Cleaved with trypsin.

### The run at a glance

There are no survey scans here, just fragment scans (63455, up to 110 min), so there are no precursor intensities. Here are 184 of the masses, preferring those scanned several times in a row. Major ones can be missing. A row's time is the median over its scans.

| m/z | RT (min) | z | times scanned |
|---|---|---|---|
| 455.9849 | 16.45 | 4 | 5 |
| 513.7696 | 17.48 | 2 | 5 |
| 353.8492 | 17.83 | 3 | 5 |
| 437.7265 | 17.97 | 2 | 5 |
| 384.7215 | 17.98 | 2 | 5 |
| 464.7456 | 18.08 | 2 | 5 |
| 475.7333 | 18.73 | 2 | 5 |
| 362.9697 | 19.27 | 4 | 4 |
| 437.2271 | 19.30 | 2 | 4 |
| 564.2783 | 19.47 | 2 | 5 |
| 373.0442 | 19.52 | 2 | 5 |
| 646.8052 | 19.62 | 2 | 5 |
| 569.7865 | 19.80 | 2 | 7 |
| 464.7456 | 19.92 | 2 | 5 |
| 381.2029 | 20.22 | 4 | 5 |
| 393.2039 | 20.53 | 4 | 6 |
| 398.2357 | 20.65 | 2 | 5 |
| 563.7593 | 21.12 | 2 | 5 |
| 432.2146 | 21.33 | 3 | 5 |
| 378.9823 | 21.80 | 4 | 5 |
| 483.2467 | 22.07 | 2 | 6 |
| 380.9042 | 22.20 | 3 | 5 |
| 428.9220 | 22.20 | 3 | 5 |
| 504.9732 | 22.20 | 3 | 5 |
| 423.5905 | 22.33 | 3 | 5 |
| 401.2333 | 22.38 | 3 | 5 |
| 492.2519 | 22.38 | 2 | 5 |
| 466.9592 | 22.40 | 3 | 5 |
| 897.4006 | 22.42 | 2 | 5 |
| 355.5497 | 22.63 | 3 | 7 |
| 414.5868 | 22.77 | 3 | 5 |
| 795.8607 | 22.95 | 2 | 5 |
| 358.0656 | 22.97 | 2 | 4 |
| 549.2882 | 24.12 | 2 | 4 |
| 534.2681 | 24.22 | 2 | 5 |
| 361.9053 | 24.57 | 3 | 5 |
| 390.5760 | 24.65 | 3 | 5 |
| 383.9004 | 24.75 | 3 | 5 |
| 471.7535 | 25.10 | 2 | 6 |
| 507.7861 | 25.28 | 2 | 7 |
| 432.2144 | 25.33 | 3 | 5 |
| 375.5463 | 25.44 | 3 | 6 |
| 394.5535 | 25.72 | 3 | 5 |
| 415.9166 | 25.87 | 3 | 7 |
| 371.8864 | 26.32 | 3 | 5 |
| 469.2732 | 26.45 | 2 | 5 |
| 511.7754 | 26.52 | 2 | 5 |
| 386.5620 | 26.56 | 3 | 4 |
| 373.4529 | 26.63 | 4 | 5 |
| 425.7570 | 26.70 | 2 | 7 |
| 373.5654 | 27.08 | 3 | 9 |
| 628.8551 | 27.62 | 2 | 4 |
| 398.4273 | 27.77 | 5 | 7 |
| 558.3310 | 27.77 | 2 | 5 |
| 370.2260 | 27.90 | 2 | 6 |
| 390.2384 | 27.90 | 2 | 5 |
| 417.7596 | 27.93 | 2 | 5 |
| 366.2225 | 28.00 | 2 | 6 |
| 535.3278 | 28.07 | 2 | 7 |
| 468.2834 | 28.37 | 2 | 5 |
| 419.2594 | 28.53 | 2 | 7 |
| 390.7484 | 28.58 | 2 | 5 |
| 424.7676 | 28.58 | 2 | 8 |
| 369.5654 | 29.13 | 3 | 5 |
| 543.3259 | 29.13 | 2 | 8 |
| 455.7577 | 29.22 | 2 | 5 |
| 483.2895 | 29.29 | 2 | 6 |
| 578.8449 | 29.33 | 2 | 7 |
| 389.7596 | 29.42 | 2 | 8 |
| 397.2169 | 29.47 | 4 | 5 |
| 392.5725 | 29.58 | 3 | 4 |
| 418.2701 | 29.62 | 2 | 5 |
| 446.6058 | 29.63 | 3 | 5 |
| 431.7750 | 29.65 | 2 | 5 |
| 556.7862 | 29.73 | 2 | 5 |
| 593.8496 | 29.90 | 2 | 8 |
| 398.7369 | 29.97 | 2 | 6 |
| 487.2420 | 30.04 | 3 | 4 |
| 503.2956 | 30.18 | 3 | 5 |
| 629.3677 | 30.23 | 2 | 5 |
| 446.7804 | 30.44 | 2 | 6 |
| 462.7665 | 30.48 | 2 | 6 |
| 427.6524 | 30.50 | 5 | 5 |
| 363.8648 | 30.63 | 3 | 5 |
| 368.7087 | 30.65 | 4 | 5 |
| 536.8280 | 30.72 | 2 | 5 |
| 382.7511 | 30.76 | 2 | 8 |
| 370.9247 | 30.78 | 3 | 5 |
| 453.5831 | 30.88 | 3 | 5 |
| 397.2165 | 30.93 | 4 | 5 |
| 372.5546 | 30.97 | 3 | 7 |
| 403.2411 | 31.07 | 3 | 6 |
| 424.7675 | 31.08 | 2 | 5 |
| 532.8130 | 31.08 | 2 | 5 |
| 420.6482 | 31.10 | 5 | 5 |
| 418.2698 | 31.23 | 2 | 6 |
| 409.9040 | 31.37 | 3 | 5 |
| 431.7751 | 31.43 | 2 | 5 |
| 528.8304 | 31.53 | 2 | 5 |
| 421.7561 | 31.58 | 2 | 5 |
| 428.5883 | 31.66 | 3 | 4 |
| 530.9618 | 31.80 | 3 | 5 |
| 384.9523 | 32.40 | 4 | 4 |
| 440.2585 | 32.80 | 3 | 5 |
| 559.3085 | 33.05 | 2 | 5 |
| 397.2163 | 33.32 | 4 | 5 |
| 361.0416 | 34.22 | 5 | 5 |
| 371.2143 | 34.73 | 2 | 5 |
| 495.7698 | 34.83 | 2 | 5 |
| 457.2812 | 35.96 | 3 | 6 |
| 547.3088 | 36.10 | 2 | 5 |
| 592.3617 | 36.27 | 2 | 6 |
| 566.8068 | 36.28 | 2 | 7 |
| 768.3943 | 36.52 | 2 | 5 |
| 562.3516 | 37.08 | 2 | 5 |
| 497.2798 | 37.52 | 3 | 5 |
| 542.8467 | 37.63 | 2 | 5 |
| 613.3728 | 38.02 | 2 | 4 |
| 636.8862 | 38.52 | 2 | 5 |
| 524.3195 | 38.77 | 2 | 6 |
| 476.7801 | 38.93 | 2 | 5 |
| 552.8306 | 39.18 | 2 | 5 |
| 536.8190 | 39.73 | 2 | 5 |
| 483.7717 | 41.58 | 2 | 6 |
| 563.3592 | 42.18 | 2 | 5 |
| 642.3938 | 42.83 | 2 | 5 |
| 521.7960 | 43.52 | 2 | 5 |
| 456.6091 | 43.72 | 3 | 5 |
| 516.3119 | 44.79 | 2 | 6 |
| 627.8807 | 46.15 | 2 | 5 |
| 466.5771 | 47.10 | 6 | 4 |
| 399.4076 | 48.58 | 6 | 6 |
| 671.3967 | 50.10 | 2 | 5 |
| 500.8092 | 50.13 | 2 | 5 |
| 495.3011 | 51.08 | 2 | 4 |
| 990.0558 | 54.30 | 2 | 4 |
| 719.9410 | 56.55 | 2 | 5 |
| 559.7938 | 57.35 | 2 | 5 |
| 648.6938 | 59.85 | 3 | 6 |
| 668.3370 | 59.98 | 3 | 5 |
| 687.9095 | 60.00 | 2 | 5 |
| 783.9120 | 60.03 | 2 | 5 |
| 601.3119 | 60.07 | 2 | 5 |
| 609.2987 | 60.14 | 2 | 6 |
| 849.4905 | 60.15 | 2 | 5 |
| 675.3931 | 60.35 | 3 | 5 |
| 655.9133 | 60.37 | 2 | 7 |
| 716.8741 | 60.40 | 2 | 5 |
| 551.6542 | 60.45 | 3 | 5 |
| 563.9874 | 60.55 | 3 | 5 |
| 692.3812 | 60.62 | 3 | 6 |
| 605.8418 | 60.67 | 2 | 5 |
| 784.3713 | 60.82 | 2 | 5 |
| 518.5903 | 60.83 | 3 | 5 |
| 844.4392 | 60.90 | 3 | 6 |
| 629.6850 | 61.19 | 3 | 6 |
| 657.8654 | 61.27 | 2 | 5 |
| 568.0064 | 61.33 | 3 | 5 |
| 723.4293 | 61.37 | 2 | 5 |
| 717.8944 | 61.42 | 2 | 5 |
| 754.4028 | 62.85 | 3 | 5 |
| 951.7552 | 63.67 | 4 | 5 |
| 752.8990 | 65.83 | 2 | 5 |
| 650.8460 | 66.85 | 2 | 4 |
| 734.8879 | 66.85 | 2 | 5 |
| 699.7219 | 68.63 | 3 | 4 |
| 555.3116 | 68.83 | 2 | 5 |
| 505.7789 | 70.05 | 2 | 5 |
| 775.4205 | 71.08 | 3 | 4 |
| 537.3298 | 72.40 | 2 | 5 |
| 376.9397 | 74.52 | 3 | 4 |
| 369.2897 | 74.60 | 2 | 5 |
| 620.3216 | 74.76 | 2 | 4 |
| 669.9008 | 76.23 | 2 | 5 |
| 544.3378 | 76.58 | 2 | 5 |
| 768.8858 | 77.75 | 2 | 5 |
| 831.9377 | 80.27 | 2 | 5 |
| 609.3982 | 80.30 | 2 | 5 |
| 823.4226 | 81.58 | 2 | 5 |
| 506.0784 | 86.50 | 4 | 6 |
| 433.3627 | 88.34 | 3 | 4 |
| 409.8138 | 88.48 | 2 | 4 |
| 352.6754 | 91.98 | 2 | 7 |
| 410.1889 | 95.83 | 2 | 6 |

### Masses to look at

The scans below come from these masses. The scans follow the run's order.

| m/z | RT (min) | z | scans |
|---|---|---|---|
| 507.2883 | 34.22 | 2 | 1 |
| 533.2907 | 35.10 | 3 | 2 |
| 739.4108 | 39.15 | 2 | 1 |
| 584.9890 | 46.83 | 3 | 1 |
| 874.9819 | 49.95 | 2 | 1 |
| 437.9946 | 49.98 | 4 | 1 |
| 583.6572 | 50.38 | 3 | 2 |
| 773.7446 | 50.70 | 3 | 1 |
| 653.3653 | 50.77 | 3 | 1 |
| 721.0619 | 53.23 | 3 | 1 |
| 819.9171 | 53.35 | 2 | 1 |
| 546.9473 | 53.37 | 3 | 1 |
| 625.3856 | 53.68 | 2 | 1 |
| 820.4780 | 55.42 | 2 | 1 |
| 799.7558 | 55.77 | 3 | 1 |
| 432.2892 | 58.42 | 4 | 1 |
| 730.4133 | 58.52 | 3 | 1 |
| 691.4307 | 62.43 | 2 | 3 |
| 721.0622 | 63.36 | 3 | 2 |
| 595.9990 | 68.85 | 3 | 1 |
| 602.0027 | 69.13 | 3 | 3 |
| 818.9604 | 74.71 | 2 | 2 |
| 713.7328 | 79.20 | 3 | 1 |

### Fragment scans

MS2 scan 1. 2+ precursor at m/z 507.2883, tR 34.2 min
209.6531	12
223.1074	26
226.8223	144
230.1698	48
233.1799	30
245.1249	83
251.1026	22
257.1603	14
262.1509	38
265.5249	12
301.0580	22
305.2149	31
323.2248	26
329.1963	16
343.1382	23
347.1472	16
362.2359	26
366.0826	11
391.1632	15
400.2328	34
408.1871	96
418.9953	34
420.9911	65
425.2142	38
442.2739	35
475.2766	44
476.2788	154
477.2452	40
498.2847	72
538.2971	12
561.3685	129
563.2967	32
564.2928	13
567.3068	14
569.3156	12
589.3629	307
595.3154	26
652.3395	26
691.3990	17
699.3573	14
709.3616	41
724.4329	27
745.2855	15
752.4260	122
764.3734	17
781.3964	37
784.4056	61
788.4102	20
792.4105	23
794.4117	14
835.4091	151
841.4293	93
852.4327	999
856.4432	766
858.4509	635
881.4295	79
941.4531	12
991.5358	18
Peak identities:
y2 +SR: 262.15
y3 +Y: 425.21
y4 +I: 538.30
y5 +G: 595.32
y6 +G: 652.34
b1 +(tmtpro)-G: 362.24
b3 +GG: 476.28
b4 +I: 589.36
b5 +Y: 752.43
y2-17: 245.12
y3-17: 408.19
a4: 561.37
a5: 724.43
precursor-18^2: 498.28
cleaved tag: 305.21
Candidates:
1. (tmtpro)-GGGIYSR, 98%

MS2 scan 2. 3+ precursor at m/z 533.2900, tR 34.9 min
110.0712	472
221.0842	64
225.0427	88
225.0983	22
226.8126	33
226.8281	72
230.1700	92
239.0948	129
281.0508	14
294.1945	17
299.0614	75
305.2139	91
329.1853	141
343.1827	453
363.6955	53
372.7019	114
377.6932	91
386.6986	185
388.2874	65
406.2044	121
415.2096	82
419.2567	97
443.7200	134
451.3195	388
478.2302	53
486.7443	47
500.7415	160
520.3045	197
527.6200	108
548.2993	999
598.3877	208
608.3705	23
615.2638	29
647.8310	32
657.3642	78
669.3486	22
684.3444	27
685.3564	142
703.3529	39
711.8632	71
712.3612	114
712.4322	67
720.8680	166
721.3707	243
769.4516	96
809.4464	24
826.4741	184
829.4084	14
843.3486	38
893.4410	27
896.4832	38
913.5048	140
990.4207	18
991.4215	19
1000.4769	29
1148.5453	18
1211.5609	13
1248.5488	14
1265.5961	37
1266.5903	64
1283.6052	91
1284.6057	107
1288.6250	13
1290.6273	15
Peak identities:
y1 +K(tmtpro): 451.32
y2 +F: 598.39
y3 +N: 712.43
b6: 1000.48
precursor-17^3: 527.62
cleaved tag: 305.21
Candidates:
1. (tmtpro)-M(ox)SFEANFK(tmtpro), 30%

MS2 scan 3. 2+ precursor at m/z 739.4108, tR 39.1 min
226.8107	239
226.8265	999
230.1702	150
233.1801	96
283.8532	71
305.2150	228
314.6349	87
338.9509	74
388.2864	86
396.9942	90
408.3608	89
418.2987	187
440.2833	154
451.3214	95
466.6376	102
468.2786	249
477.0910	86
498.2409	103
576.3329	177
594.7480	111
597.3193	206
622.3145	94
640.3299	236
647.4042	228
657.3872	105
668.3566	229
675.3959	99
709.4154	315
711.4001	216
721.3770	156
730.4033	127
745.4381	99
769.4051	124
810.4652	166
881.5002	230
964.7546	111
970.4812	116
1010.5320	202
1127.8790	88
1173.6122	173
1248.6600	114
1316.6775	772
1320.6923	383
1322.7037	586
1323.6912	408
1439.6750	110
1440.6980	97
Peak identities:
y1 +K(tmtpro): 451.32
y5: 709.42
y6 +T: 810.47
y7 +A: 881.50
b1 +(tmtpro)-Y: 468.28
b2 +E: 597.32
b3 +A: 668.36
b4 +T: 769.41
b7 +GSG: 970.48
a1: 440.28
precursor-18^2: 730.40
cleaved tag: 305.22
Candidates:
1. (tmtpro)-YEATGSGGK(tmtpro), 99%

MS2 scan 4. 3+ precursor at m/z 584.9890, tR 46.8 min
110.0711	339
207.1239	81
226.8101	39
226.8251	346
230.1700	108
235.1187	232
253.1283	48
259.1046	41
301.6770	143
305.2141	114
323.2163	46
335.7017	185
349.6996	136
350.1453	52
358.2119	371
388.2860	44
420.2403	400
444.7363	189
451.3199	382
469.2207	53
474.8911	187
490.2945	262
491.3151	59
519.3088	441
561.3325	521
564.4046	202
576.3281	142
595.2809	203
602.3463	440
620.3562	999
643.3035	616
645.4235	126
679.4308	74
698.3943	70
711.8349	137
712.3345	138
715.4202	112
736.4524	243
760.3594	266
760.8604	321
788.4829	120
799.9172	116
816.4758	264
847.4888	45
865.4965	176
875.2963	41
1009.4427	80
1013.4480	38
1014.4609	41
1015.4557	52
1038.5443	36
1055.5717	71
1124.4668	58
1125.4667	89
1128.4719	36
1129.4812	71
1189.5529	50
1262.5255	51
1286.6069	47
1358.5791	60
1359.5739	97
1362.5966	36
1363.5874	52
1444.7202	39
Peak identities:
y1 +K(tmtpro): 451.32
y2 +I: 564.40
y3 +D: 679.43
y4 +G: 736.45
y5 +E: 865.50
y6 +W(kyn): 1055.57
b2 +(tmtpro)-GQ: 490.29
b3 +A: 561.33
b4 +H: 698.39
b4^2: 349.70
b5^2 +W(kyn): 444.74
b8 +EGD: 1189.55
b8^2: 595.28
y5-18: 847.49
y6-17: 1038.54
imm H: 110.07
cleaved tag: 305.21
Candidates:
1. (tmtpro)-GQAHW(kyn)EGDIK(tmtpro), 90%

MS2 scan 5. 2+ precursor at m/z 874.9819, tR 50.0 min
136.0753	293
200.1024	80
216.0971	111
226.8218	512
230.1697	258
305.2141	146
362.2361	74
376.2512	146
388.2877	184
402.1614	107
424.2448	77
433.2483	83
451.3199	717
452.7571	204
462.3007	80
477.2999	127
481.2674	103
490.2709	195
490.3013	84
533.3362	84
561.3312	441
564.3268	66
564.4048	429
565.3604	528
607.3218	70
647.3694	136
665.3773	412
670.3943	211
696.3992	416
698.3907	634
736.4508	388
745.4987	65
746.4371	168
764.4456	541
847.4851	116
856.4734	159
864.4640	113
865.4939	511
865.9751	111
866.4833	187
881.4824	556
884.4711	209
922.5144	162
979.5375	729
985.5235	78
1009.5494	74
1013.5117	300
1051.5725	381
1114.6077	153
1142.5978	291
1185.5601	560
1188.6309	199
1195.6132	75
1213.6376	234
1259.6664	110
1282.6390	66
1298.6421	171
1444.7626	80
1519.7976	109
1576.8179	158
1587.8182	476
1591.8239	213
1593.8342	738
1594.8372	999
Compared with scan 4, this peptide measures about 4.00 Da lighter. Recurring here: scan 4's b3, b4, y1, y2, y4 and y5. Moved by the same mass: that scan's b8 to 1185.56, y6 to 1051.57.
Peak identities:
y1 +K(tmtpro): 451.32
y2 +I: 564.40
y4 +GD: 736.45
y5 +E: 865.49
y5^2: 433.25
y6 +W: 1051.57
y7 +H: 1188.63
y8 +A: 1259.67
b1 +(tmtpro)-G: 362.24
b3 +QA: 561.33
b4 +H: 698.39
b5 +W: 884.47
b6 +E: 1013.51
b8 +GD: 1185.56
b9 +I: 1298.64
y5-18: 847.49
y5-18^2: 424.24
a2: 462.30
a3: 533.34
a4: 670.39
a5: 856.47
a6: 985.52
precursor-18^2: 865.98
cleaved tag: 305.21
precursor-18^2 iso1: 866.48
Candidates:
1. (tmtpro)-GQAHWEGDIK(tmtpro), 99%

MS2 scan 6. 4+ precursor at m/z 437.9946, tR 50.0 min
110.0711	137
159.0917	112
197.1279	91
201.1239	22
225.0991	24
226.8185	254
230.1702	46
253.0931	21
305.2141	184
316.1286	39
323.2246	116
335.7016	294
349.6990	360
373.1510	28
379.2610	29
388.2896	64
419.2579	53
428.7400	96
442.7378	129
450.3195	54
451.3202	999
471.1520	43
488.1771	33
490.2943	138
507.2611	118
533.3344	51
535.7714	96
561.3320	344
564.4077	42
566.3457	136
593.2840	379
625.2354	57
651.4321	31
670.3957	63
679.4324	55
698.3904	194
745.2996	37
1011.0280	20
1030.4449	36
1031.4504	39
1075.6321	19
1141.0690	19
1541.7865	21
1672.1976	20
The same neutral mass as scan 5, in a different charge state and at about the same time. Recurring here: scan 5's b3, b4, y1 and y2.
Peak identities:
y1 +K(tmtpro): 451.32
y2 +I: 564.41
y3 +D: 679.43
b2 +(tmtpro)-GQ: 490.29
b3 +A: 561.33
b4 +H: 698.39
b4^2: 349.70
b5^2 +W: 442.74
b6^2 +E: 507.26
b7^2 +G: 535.77
b8^2 +D: 593.28
a3: 533.33
a4: 670.40
WE internal: 316.13
WEG internal: 373.15
WEGD internal: 488.18
imm H: 110.07
imm W: 159.09
cleaved tag: 305.21
Candidates:
1. (tmtpro)-GQAHWEGDIK(tmtpro), 99%

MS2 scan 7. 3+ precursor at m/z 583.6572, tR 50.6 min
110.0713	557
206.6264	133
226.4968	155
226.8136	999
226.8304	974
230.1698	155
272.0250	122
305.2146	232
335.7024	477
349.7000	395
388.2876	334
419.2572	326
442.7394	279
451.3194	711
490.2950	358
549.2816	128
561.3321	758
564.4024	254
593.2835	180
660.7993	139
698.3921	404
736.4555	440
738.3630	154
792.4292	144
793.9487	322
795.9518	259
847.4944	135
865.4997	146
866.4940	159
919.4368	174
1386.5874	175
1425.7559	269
Same neutral mass as scan 6, in a different charge state. Shared peaks include scan 6's b2, b3, b4, b4^2, b5^2, b8^2, y1 and y2.
Peak identities:
y1 +K(tmtpro): 451.32
y2 +I: 564.40
y4 +GD: 736.46
y5 +E: 865.50
b2 +(tmtpro)-GQ: 490.30
b3 +A: 561.33
b4 +H: 698.39
b4^2: 349.70
b5^2 +W: 442.74
b8^2 +EGD: 593.28
y5-18: 847.49
imm H: 110.07
cleaved tag: 305.21
Candidates:
1. (tmtpro)-GQAHWEGDIK(tmtpro), 99%

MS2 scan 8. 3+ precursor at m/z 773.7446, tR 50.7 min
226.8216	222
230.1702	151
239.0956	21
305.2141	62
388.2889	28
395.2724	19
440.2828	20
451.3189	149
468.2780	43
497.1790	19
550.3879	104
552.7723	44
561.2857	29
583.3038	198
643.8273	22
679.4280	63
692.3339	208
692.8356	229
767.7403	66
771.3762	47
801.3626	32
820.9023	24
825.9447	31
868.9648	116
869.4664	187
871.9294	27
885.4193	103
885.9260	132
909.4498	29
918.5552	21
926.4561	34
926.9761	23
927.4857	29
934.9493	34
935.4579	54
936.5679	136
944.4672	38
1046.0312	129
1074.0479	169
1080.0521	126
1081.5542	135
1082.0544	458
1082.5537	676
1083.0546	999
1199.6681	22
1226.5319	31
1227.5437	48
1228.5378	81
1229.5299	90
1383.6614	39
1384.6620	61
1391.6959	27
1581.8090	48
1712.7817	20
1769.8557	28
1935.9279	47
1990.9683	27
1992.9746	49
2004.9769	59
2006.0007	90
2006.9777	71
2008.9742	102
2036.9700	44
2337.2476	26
Peak identities:
y1 +K(tmtpro): 451.32
y2 +V: 550.39
y3 +E: 679.43
y6 +GTV: 936.57
y13^2: 868.96
b1 +(tmtpro)-Y: 468.28
b2 +D: 583.30
b4 +ST: 771.38
b7^2 +HGR: 561.29
b9 +FD: 1383.66
b9^2: 692.33
b12^2 +GTV: 820.90
b13^2 +E: 885.42
b14^2 +V: 934.95
y6-18: 918.56
b7-17^2: 552.77
precursor-18^3: 767.74
cleaved tag: 305.21
b9^2 iso1: 692.84
y13^2 iso1: 869.47
b13^2 iso1: 885.93
b14^2 iso1: 935.46
b9 iso1: 1384.66
Candidates:
1. (tmtpro)-YDSTHGRFDGTVEVK(tmtpro), 99%

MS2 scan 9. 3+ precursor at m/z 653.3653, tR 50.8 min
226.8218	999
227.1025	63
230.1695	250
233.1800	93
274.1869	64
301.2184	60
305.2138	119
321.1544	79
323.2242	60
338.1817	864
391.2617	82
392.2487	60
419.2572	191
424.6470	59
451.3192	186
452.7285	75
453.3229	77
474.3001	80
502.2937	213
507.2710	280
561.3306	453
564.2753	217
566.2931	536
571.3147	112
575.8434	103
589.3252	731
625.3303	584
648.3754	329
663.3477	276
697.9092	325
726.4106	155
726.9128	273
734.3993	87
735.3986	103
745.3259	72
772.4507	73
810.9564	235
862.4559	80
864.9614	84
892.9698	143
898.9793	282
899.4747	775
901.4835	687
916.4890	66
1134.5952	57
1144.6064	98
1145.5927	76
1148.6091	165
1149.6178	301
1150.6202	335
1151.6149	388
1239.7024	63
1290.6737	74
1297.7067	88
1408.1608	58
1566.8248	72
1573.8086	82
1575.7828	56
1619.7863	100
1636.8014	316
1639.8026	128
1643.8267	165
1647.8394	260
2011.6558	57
Peak identities:
y2 +YR: 338.18
y4 +PE: 564.28
y5 +V: 663.35
y10^2: 726.41
b1 +(tmtpro)-S: 392.25
b2 +D: 507.27
b5 +LGG: 734.40
b7^2 +K(tmtpro)E: 648.38
b8^2 +V: 697.91
b10^2 +PE: 810.96
y2-17: 321.15
cleaved tag: 305.21
y10^2 iso1: 726.91
Candidates:
1. (tmtpro)-SDLGGK(tmtpro)EVPEYR, 99%

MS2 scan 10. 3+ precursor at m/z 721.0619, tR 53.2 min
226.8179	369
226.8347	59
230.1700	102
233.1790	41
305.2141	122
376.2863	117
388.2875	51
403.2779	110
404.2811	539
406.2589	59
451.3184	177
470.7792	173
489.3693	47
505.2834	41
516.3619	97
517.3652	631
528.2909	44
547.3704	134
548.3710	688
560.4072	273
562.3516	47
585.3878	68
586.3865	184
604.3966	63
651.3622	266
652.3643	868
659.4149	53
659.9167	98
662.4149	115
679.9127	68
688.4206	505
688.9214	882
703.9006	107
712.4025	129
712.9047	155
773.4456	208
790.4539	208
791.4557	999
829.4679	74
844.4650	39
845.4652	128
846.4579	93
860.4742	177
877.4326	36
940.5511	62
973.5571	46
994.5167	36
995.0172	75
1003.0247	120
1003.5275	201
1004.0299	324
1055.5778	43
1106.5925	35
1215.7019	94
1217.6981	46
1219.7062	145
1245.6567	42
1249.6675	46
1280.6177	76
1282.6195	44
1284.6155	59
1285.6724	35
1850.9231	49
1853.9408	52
Peak identities:
y5: 940.55
y5^2: 470.78
y6 +N(deam): 1055.58
y6^2: 528.29
b1 +(tmtpro)-T: 406.26
b3 +GV: 562.35
b8: 1106.59
b6-18: 846.46
cleaved tag: 305.21
Candidates:
1. (tmtpro)-TGVSNTLEN(deam)EFK(tmtpro)GR, 30%

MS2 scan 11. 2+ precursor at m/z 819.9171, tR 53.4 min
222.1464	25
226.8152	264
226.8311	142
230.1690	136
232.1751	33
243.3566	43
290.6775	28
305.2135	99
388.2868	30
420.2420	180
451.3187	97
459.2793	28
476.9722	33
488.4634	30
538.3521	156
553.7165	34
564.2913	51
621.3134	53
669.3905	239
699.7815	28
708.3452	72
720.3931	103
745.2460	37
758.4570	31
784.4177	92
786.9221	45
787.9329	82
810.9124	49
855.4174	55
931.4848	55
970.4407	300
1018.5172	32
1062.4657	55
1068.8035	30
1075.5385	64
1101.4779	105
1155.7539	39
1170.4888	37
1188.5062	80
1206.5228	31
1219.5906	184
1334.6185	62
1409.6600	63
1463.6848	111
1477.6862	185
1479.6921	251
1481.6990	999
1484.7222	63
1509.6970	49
Peak identities:
y1 +K(tmtpro): 451.32
y2 +S: 538.35
y3 +M: 669.39
y4 +D: 784.42
y5 +F: 931.48
y6 +S: 1018.52
y7 +G: 1075.54
y9 +GS: 1219.59
b1 +(tmtpro)-D: 420.24
b3 +GS: 564.29
b4 +G: 621.31
b5 +S: 708.35
b6 +F: 855.42
b7 +D: 970.44
b8 +M: 1101.48
b9 +S: 1188.51
precursor-18^2: 810.91
cleaved tag: 305.21
Candidates:
1. (tmtpro)-DGSGSFDMSK(tmtpro), 99%

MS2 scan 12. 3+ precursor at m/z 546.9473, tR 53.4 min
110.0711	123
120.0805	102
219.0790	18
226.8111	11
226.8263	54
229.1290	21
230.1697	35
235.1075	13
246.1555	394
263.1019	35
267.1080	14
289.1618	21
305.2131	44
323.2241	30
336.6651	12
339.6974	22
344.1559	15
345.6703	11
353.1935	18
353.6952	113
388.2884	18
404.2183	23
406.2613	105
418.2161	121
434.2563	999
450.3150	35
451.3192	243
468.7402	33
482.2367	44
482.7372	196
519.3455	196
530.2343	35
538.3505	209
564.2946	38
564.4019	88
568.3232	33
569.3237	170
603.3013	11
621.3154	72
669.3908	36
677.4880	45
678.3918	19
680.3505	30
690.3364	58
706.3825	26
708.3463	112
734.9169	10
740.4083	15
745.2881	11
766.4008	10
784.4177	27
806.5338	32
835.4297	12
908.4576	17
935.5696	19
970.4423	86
Same neutral mass as scan 11, in a different charge state and at about the same time. Recurring here: scan 11's b3, b4, b5, b7, y1, y2, y3 and y4.
Peak identities:
y1 +K(tmtpro): 451.32
y2 +S: 538.35
y3 +M: 669.39
y4 +D: 784.42
b3 +(tmtpro)-DGS: 564.29
b4 +G: 621.32
b5 +S: 708.35
b7 +FD: 970.44
y4-18: 766.40
b4-18: 603.30
b5-18: 690.34
a5: 680.35
imm F: 120.08
cleaved tag: 305.21
Candidates:
1. (tmtpro)-DGSGSFDMSK(tmtpro), 99%
Further peaks fit a co-eluting peptide: (tmtpro)-TYHEELLK(tmtpro) (3+), giving y2 564.40, b2 569.32, y3 677.49, b3 706.38, y4 806.53, b4 835.43, y5 935.57

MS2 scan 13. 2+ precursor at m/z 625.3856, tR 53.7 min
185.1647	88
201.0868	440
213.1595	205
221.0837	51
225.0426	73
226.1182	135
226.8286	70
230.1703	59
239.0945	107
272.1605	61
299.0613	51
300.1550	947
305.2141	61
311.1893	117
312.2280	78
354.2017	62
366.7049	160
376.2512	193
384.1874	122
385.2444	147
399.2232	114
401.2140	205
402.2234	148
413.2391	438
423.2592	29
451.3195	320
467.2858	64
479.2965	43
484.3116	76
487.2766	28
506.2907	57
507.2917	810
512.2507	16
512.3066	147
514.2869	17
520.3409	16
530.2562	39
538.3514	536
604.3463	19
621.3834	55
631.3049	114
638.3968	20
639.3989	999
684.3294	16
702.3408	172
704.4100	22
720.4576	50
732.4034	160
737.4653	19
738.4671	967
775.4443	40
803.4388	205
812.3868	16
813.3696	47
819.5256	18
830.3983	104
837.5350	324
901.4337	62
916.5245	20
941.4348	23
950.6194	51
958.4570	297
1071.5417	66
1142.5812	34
Peak identities:
y1 +K(tmtpro): 451.32
y2 +S: 538.35
y3 +T: 639.40
y4 +V: 738.47
y5 +V: 837.54
y6 +L: 950.62
b2 +AE: 201.09
b3 +V: 300.16
b4 +L: 413.24
b5 +V: 512.31
y2-18: 520.34
y3-18: 621.38
y4-18: 720.46
y5-18: 819.53
a3: 272.16
a4: 385.24
a5: 484.31
VL-28 internal: 185.16
VL internal: 213.16
VLV internal: 312.23
cleaved tag: 305.21
Candidates:
1. AEVLVVTSK(tmtpro), 99%

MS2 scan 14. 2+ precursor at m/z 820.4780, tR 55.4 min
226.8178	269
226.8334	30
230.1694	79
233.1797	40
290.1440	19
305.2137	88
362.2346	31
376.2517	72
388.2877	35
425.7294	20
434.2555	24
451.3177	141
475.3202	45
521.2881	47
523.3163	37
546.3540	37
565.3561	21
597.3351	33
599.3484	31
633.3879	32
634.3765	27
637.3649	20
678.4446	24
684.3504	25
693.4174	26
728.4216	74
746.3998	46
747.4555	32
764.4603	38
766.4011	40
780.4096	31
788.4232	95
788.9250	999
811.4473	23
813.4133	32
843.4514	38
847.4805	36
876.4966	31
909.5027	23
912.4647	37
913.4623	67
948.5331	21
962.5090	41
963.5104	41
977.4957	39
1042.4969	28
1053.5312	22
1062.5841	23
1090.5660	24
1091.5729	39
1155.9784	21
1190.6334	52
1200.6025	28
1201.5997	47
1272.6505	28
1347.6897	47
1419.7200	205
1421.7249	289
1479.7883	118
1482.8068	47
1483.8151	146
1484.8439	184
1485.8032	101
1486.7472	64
Peak identities:
y1 +K(tmtpro): 451.32
y3 +NQ: 693.42
y4 +A: 764.46
b2 +(tmtpro)-SE: 521.29
b3 +L: 634.38
b4 +L: 747.46
b5 +E: 876.50
cleaved tag: 305.21
Candidates:
1. (tmtpro)-SELLEANQK(tmtpro), 90%

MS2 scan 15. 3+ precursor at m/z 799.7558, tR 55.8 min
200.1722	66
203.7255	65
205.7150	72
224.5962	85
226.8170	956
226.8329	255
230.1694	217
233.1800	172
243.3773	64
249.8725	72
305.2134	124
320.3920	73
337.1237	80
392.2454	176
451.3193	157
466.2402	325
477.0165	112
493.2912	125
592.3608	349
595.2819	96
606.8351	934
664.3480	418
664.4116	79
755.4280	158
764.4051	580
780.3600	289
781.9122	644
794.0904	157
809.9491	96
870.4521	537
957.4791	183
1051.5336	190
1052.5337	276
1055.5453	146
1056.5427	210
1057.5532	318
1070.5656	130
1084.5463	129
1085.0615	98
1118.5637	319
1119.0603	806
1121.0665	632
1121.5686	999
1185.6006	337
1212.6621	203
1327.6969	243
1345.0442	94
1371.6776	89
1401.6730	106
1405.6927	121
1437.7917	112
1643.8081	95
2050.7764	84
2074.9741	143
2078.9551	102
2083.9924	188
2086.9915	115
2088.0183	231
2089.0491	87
Peak identities:
y4: 466.24
y5 +E: 595.28
y7 +GQ: 780.36
y8 +K(tmtpro): 1212.66
y8^2: 606.84
y9 +N(deam): 1327.70
y9^2: 664.35
y11^2 +SI: 764.41
b1 +(tmtpro)-S: 392.25
b2 +T: 493.29
b3 +V: 592.36
b4 +Y: 755.43
b5 +D: 870.45
b6 +S: 957.48
b7 +I: 1070.57
b8 +N(deam): 1185.60
cleaved tag: 305.21
Candidates:
1. (tmtpro)-STVYDSIN(deam)K(tmtpro)GQEGSFR, 99%

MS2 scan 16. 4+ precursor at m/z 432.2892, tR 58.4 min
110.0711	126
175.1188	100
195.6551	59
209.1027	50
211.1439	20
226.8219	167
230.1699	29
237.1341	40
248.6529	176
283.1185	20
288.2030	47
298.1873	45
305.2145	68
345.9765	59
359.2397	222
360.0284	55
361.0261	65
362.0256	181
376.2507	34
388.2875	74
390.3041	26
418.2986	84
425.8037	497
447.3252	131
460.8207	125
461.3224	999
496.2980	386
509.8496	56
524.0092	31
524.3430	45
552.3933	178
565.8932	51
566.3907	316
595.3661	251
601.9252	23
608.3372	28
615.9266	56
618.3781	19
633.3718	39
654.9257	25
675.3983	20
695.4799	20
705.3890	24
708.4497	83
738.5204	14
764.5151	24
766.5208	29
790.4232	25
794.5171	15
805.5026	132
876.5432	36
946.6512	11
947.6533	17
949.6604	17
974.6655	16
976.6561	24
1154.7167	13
Peak identities:
y1 +R: 175.12
y2 +L: 288.20
y3 +A: 359.24
y4 +H: 496.30
y4^2: 248.65
y5 +V: 595.37
y5^2: 298.19
y6 +I: 708.45
y7 +P: 805.50
y8 +A: 876.54
y9^2 +K(tmtpro): 654.93
b1 +(tmtpro)-I: 418.30
b2^2 +K(tmtpro): 425.80
b3^2 +A: 461.32
b4^2 +P: 509.85
b5^2 +I: 566.39
b6^2 +V: 615.93
a1: 390.30
HA internal: 209.10
PI internal: 211.14
VH internal: 237.13
imm H: 110.07
cleaved tag: 305.21
Candidates:
1. (tmtpro)-IK(tmtpro)APIVHALR, 99%

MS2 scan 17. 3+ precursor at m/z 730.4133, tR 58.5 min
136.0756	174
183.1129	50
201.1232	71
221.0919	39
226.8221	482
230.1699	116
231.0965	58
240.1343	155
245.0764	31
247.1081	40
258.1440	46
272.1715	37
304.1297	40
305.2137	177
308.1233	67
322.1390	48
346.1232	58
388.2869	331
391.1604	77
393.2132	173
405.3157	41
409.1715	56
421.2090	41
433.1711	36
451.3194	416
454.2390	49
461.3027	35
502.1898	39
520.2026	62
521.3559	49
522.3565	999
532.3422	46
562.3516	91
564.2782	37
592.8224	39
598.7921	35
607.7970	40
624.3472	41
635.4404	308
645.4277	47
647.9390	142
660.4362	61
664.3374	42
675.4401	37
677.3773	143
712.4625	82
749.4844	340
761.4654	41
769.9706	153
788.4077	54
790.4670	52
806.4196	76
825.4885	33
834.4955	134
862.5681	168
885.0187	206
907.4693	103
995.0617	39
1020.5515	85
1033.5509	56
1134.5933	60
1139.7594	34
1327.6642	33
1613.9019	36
Peak identities:
y1 +K(tmtpro): 451.32
y2 +A: 522.36
y3 +I: 635.44
y4 +N: 749.48
y5 +L: 862.57
y6^2 +K(tmtpro): 647.94
y7^2 +E: 712.46
y8^2 +D: 769.97
y9^2 +E: 834.50
y10^2 +T: 885.02
y12^2 +GY: 995.06
b2 +LS: 201.12
b3 +G: 258.14
b4 +Y: 421.21
b9: 1327.66
b9^2: 664.34
y8-17^2: 761.47
y9-18^2: 825.49
b2-18: 183.11
b3-18: 240.13
a4: 393.21
GY internal: 221.09
TE internal: 231.10
ED internal: 245.08
GYT-18 internal: 304.13
SGY internal: 308.12
GYT internal: 322.14
TED internal: 346.12
SGYT internal: 409.17
EK(tmtpro) internal: 562.35
K(tmtpro)LN internal: 660.44
EK(tmtpro)L internal: 675.44
DEK(tmtpro) internal: 677.38
DEK(tmtpro)L internal: 790.47
EDEK(tmtpro) internal: 806.42
imm Y: 136.08
cleaved tag: 305.21
Candidates:
1. LSGYTEDEK(tmtpro)LNIAK(tmtpro), 99%

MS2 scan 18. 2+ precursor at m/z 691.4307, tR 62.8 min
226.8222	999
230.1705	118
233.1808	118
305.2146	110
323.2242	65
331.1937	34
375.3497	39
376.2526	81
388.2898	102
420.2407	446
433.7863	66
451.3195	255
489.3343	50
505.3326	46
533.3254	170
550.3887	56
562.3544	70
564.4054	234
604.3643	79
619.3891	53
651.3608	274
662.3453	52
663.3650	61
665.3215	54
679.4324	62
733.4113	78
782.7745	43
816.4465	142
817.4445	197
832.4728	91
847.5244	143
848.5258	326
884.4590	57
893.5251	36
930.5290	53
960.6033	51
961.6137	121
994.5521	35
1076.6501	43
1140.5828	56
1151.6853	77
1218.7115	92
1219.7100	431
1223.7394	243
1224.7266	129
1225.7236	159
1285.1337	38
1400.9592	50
Peak identities:
y1 +K(tmtpro): 451.32
y2 +V: 550.39
y5 +DEV: 893.53
b1 +(tmtpro)-A: 376.25
b2 +L: 489.33
b3 +D: 604.36
b4 +E: 733.41
b5 +V: 832.47
cleaved tag: 305.21
Candidates:
1. (tmtpro)-ALDEVVK(tmtpro), 70%
2. (tmtpro)-AIDDLVK(tmtpro), 15%
More than one peptide fits the precursor and some of the fragments.

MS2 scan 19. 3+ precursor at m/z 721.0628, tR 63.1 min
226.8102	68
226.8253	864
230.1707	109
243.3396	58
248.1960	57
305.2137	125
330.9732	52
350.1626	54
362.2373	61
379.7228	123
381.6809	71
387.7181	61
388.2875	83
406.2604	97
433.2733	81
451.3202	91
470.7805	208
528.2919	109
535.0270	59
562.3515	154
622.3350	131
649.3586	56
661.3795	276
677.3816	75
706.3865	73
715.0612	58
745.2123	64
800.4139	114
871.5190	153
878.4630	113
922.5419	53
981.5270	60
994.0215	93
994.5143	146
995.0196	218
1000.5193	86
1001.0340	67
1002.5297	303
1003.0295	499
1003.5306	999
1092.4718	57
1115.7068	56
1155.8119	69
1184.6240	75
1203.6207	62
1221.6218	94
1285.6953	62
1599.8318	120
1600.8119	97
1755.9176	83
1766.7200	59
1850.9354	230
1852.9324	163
Peak identities:
y5^2: 470.78
y6^2 +N(deam): 528.29
y7 +E: 1184.62
y8^2 +L: 649.36
y11 +SNT: 1599.83
y11^2: 800.41
y13 +GV: 1755.92
y13^2: 878.46
b1 +(tmtpro)-T: 406.26
b3 +GV: 562.35
b9: 1221.62
b13^2: 994.02
y5-18: 922.54
b9-18: 1203.62
precursor-18^3: 715.06
cleaved tag: 305.21
b13^2 iso1: 994.51
b13^2 iso2: 995.02
Candidates:
1. (tmtpro)-TGVSNTLEN(deam)EFK(tmtpro)GR, 99%

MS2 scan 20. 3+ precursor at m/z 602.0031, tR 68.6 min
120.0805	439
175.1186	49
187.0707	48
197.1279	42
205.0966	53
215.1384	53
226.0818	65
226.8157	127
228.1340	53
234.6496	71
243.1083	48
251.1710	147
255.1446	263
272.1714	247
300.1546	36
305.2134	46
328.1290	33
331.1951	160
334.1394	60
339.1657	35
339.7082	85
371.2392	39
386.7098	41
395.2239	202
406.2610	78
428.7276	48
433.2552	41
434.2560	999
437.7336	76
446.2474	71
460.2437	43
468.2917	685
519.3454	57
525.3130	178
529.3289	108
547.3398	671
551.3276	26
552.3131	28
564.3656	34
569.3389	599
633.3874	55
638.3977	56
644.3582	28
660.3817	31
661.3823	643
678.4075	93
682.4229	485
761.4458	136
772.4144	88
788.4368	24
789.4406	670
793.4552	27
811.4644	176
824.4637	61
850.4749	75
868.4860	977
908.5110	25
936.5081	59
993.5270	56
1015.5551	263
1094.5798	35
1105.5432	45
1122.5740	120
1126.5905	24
Peak identities:
y1 +R: 175.12
y2 +P: 272.17
y3 +V: 371.24
y4 +P: 468.29
y4^2: 234.65
y5 +T: 569.34
y6 +I: 682.42
y7 +E: 811.46
y8 +G: 868.49
y9 +F: 1015.56
b1 +(tmtpro)-E: 434.26
b2 +I: 547.34
b3 +N: 661.38
b4 +Q: 789.44
b5 +F: 936.51
b6 +G: 993.53
b7 +E: 1122.57
y2-17: 255.14
y5-18: 551.33
y5-17: 552.31
y7-18: 793.46
y8-18: 850.47
y10-17: 1126.59
b2-18: 529.33
b3-17: 644.36
b4-17: 772.41
b7-17: 1105.54
a1: 406.26
a2: 519.35
a3: 633.39
a4: 761.45
a5: 908.51
a7: 1094.58
GE internal: 187.07
PV internal: 197.13
FG internal: 205.10
IT internal: 215.14
IN internal: 228.13
NQ internal: 243.11
GEI internal: 300.15
FGE internal: 334.14
imm F: 120.08
cleaved tag: 305.21
Candidates:
1. (tmtpro)-EINQFGEITPVPR, 99%

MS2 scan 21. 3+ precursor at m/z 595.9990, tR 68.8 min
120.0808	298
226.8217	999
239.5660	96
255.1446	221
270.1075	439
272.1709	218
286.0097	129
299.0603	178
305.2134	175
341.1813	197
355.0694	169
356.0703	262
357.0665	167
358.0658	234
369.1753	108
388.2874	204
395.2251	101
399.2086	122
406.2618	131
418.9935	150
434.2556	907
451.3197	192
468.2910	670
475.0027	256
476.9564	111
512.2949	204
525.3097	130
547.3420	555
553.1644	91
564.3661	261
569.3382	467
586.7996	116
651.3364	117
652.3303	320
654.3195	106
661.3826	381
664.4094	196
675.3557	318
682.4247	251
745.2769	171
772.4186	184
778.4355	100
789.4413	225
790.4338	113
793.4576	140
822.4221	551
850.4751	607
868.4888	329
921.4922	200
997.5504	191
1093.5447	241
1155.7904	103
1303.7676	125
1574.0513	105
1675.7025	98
Compared with scan 20, the neutral mass is about 18.01 Da lighter. Recurring here: scan 20's b1, b2, b3, b4, y2, y4, y5 and y6. Shifted by that mass: that scan's y7 to 793.46, y8 to 850.48, y9 to 997.55.
Peak identities:
y2 +PR: 272.17
y4 +PV: 468.29
y5 +T: 569.34
y6 +I: 682.42
y7 +E(-h2o): 793.46
y8 +G: 850.48
y9 +F: 997.55
b1 +(tmtpro)-E: 434.26
b2 +I: 547.34
b3 +N: 661.38
b4 +Q: 789.44
y2-17: 255.14
y6-18: 664.41
b4-17: 772.42
a1: 406.26
TPVP internal: 395.23
imm F: 120.08
cleaved tag: 305.21
Candidates:
1. (tmtpro)-EINQFGE(-h2o)ITPVPR, 85%

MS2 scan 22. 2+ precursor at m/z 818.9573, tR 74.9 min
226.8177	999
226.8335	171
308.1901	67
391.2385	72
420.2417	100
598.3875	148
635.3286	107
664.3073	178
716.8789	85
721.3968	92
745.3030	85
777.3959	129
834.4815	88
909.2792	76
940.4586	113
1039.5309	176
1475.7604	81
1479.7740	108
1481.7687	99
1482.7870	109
Peak identities:
y2 +FK(tmtpro): 598.39
b1 +(tmtpro)-D: 420.24
b3 +ED: 664.31
b4 +L: 777.40
b5 +Y: 940.46
b6 +V: 1039.53
Candidates:
1. (tmtpro)-DEDLYVFK(tmtpro), 99%

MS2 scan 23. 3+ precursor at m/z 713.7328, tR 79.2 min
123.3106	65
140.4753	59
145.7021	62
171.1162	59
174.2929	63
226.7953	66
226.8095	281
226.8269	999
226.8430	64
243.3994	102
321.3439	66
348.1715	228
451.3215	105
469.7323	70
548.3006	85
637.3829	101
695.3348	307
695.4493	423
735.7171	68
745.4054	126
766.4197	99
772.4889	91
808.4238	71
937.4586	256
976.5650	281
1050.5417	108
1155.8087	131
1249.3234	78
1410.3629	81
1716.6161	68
Peak identities:
y3 +K(tmtpro)GE: 637.38
y4 +E: 766.42
y6 +PL: 976.57
b2 +(tmtpro)-DQ: 548.30
b3 +M(ox): 695.33
b4 +I: 808.42
b5 +E: 937.46
b6 +I: 1050.54
PLEK(tmtpro) internal: 772.49
Candidates:
1. (tmtpro)-DQM(ox)IEILPLEK(tmtpro)GE, 99%

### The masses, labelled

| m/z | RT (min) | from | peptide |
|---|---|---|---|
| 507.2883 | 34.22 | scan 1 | (tmtpro)-GGGIYSR |
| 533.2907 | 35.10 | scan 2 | (tmtpro)-M(ox)SFEANFK(tmtpro) (only a guess) |
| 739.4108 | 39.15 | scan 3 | (tmtpro)-YEATGSGGK(tmtpro) |
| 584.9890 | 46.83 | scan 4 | (tmtpro)-GQAHW(kyn)EGDIK(tmtpro) |
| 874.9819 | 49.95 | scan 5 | (tmtpro)-GQAHWEGDIK(tmtpro) |
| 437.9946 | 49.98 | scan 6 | (tmtpro)-GQAHWEGDIK(tmtpro) |
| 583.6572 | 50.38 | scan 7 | (tmtpro)-GQAHWEGDIK(tmtpro) |
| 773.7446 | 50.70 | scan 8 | (tmtpro)-YDSTHGRFDGTVEVK(tmtpro) |
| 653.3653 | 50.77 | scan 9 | (tmtpro)-SDLGGK(tmtpro)EVPEYR |
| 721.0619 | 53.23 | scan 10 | (tmtpro)-TGVSNTLEN(deam)EFK(tmtpro)GR (only a guess) |
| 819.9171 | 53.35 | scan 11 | (tmtpro)-DGSGSFDMSK(tmtpro) |
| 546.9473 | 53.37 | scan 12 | (tmtpro)-DGSGSFDMSK(tmtpro) |
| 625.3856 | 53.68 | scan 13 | AEVLVVTSK(tmtpro) |
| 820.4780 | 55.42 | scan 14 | (tmtpro)-SELLEANQK(tmtpro) |
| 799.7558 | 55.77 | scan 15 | (tmtpro)-STVYDSIN(deam)K(tmtpro)GQEGSFR |
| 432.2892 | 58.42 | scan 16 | (tmtpro)-IK(tmtpro)APIVHALR |
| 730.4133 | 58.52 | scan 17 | LSGYTEDEK(tmtpro)LNIAK(tmtpro) |
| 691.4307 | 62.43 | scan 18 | (tmtpro)-ALDEVVK(tmtpro) (uncertain) |
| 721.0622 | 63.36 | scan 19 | (tmtpro)-TGVSNTLEN(deam)EFK(tmtpro)GR |
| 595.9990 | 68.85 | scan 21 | (tmtpro)-EINQFGE(-h2o)ITPVPR |
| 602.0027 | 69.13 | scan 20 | (tmtpro)-EINQFGEITPVPR |
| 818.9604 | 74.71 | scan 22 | (tmtpro)-DEDLYVFK(tmtpro) |
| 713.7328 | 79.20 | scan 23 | (tmtpro)-DQM(ox)IEILPLEK(tmtpro)GE |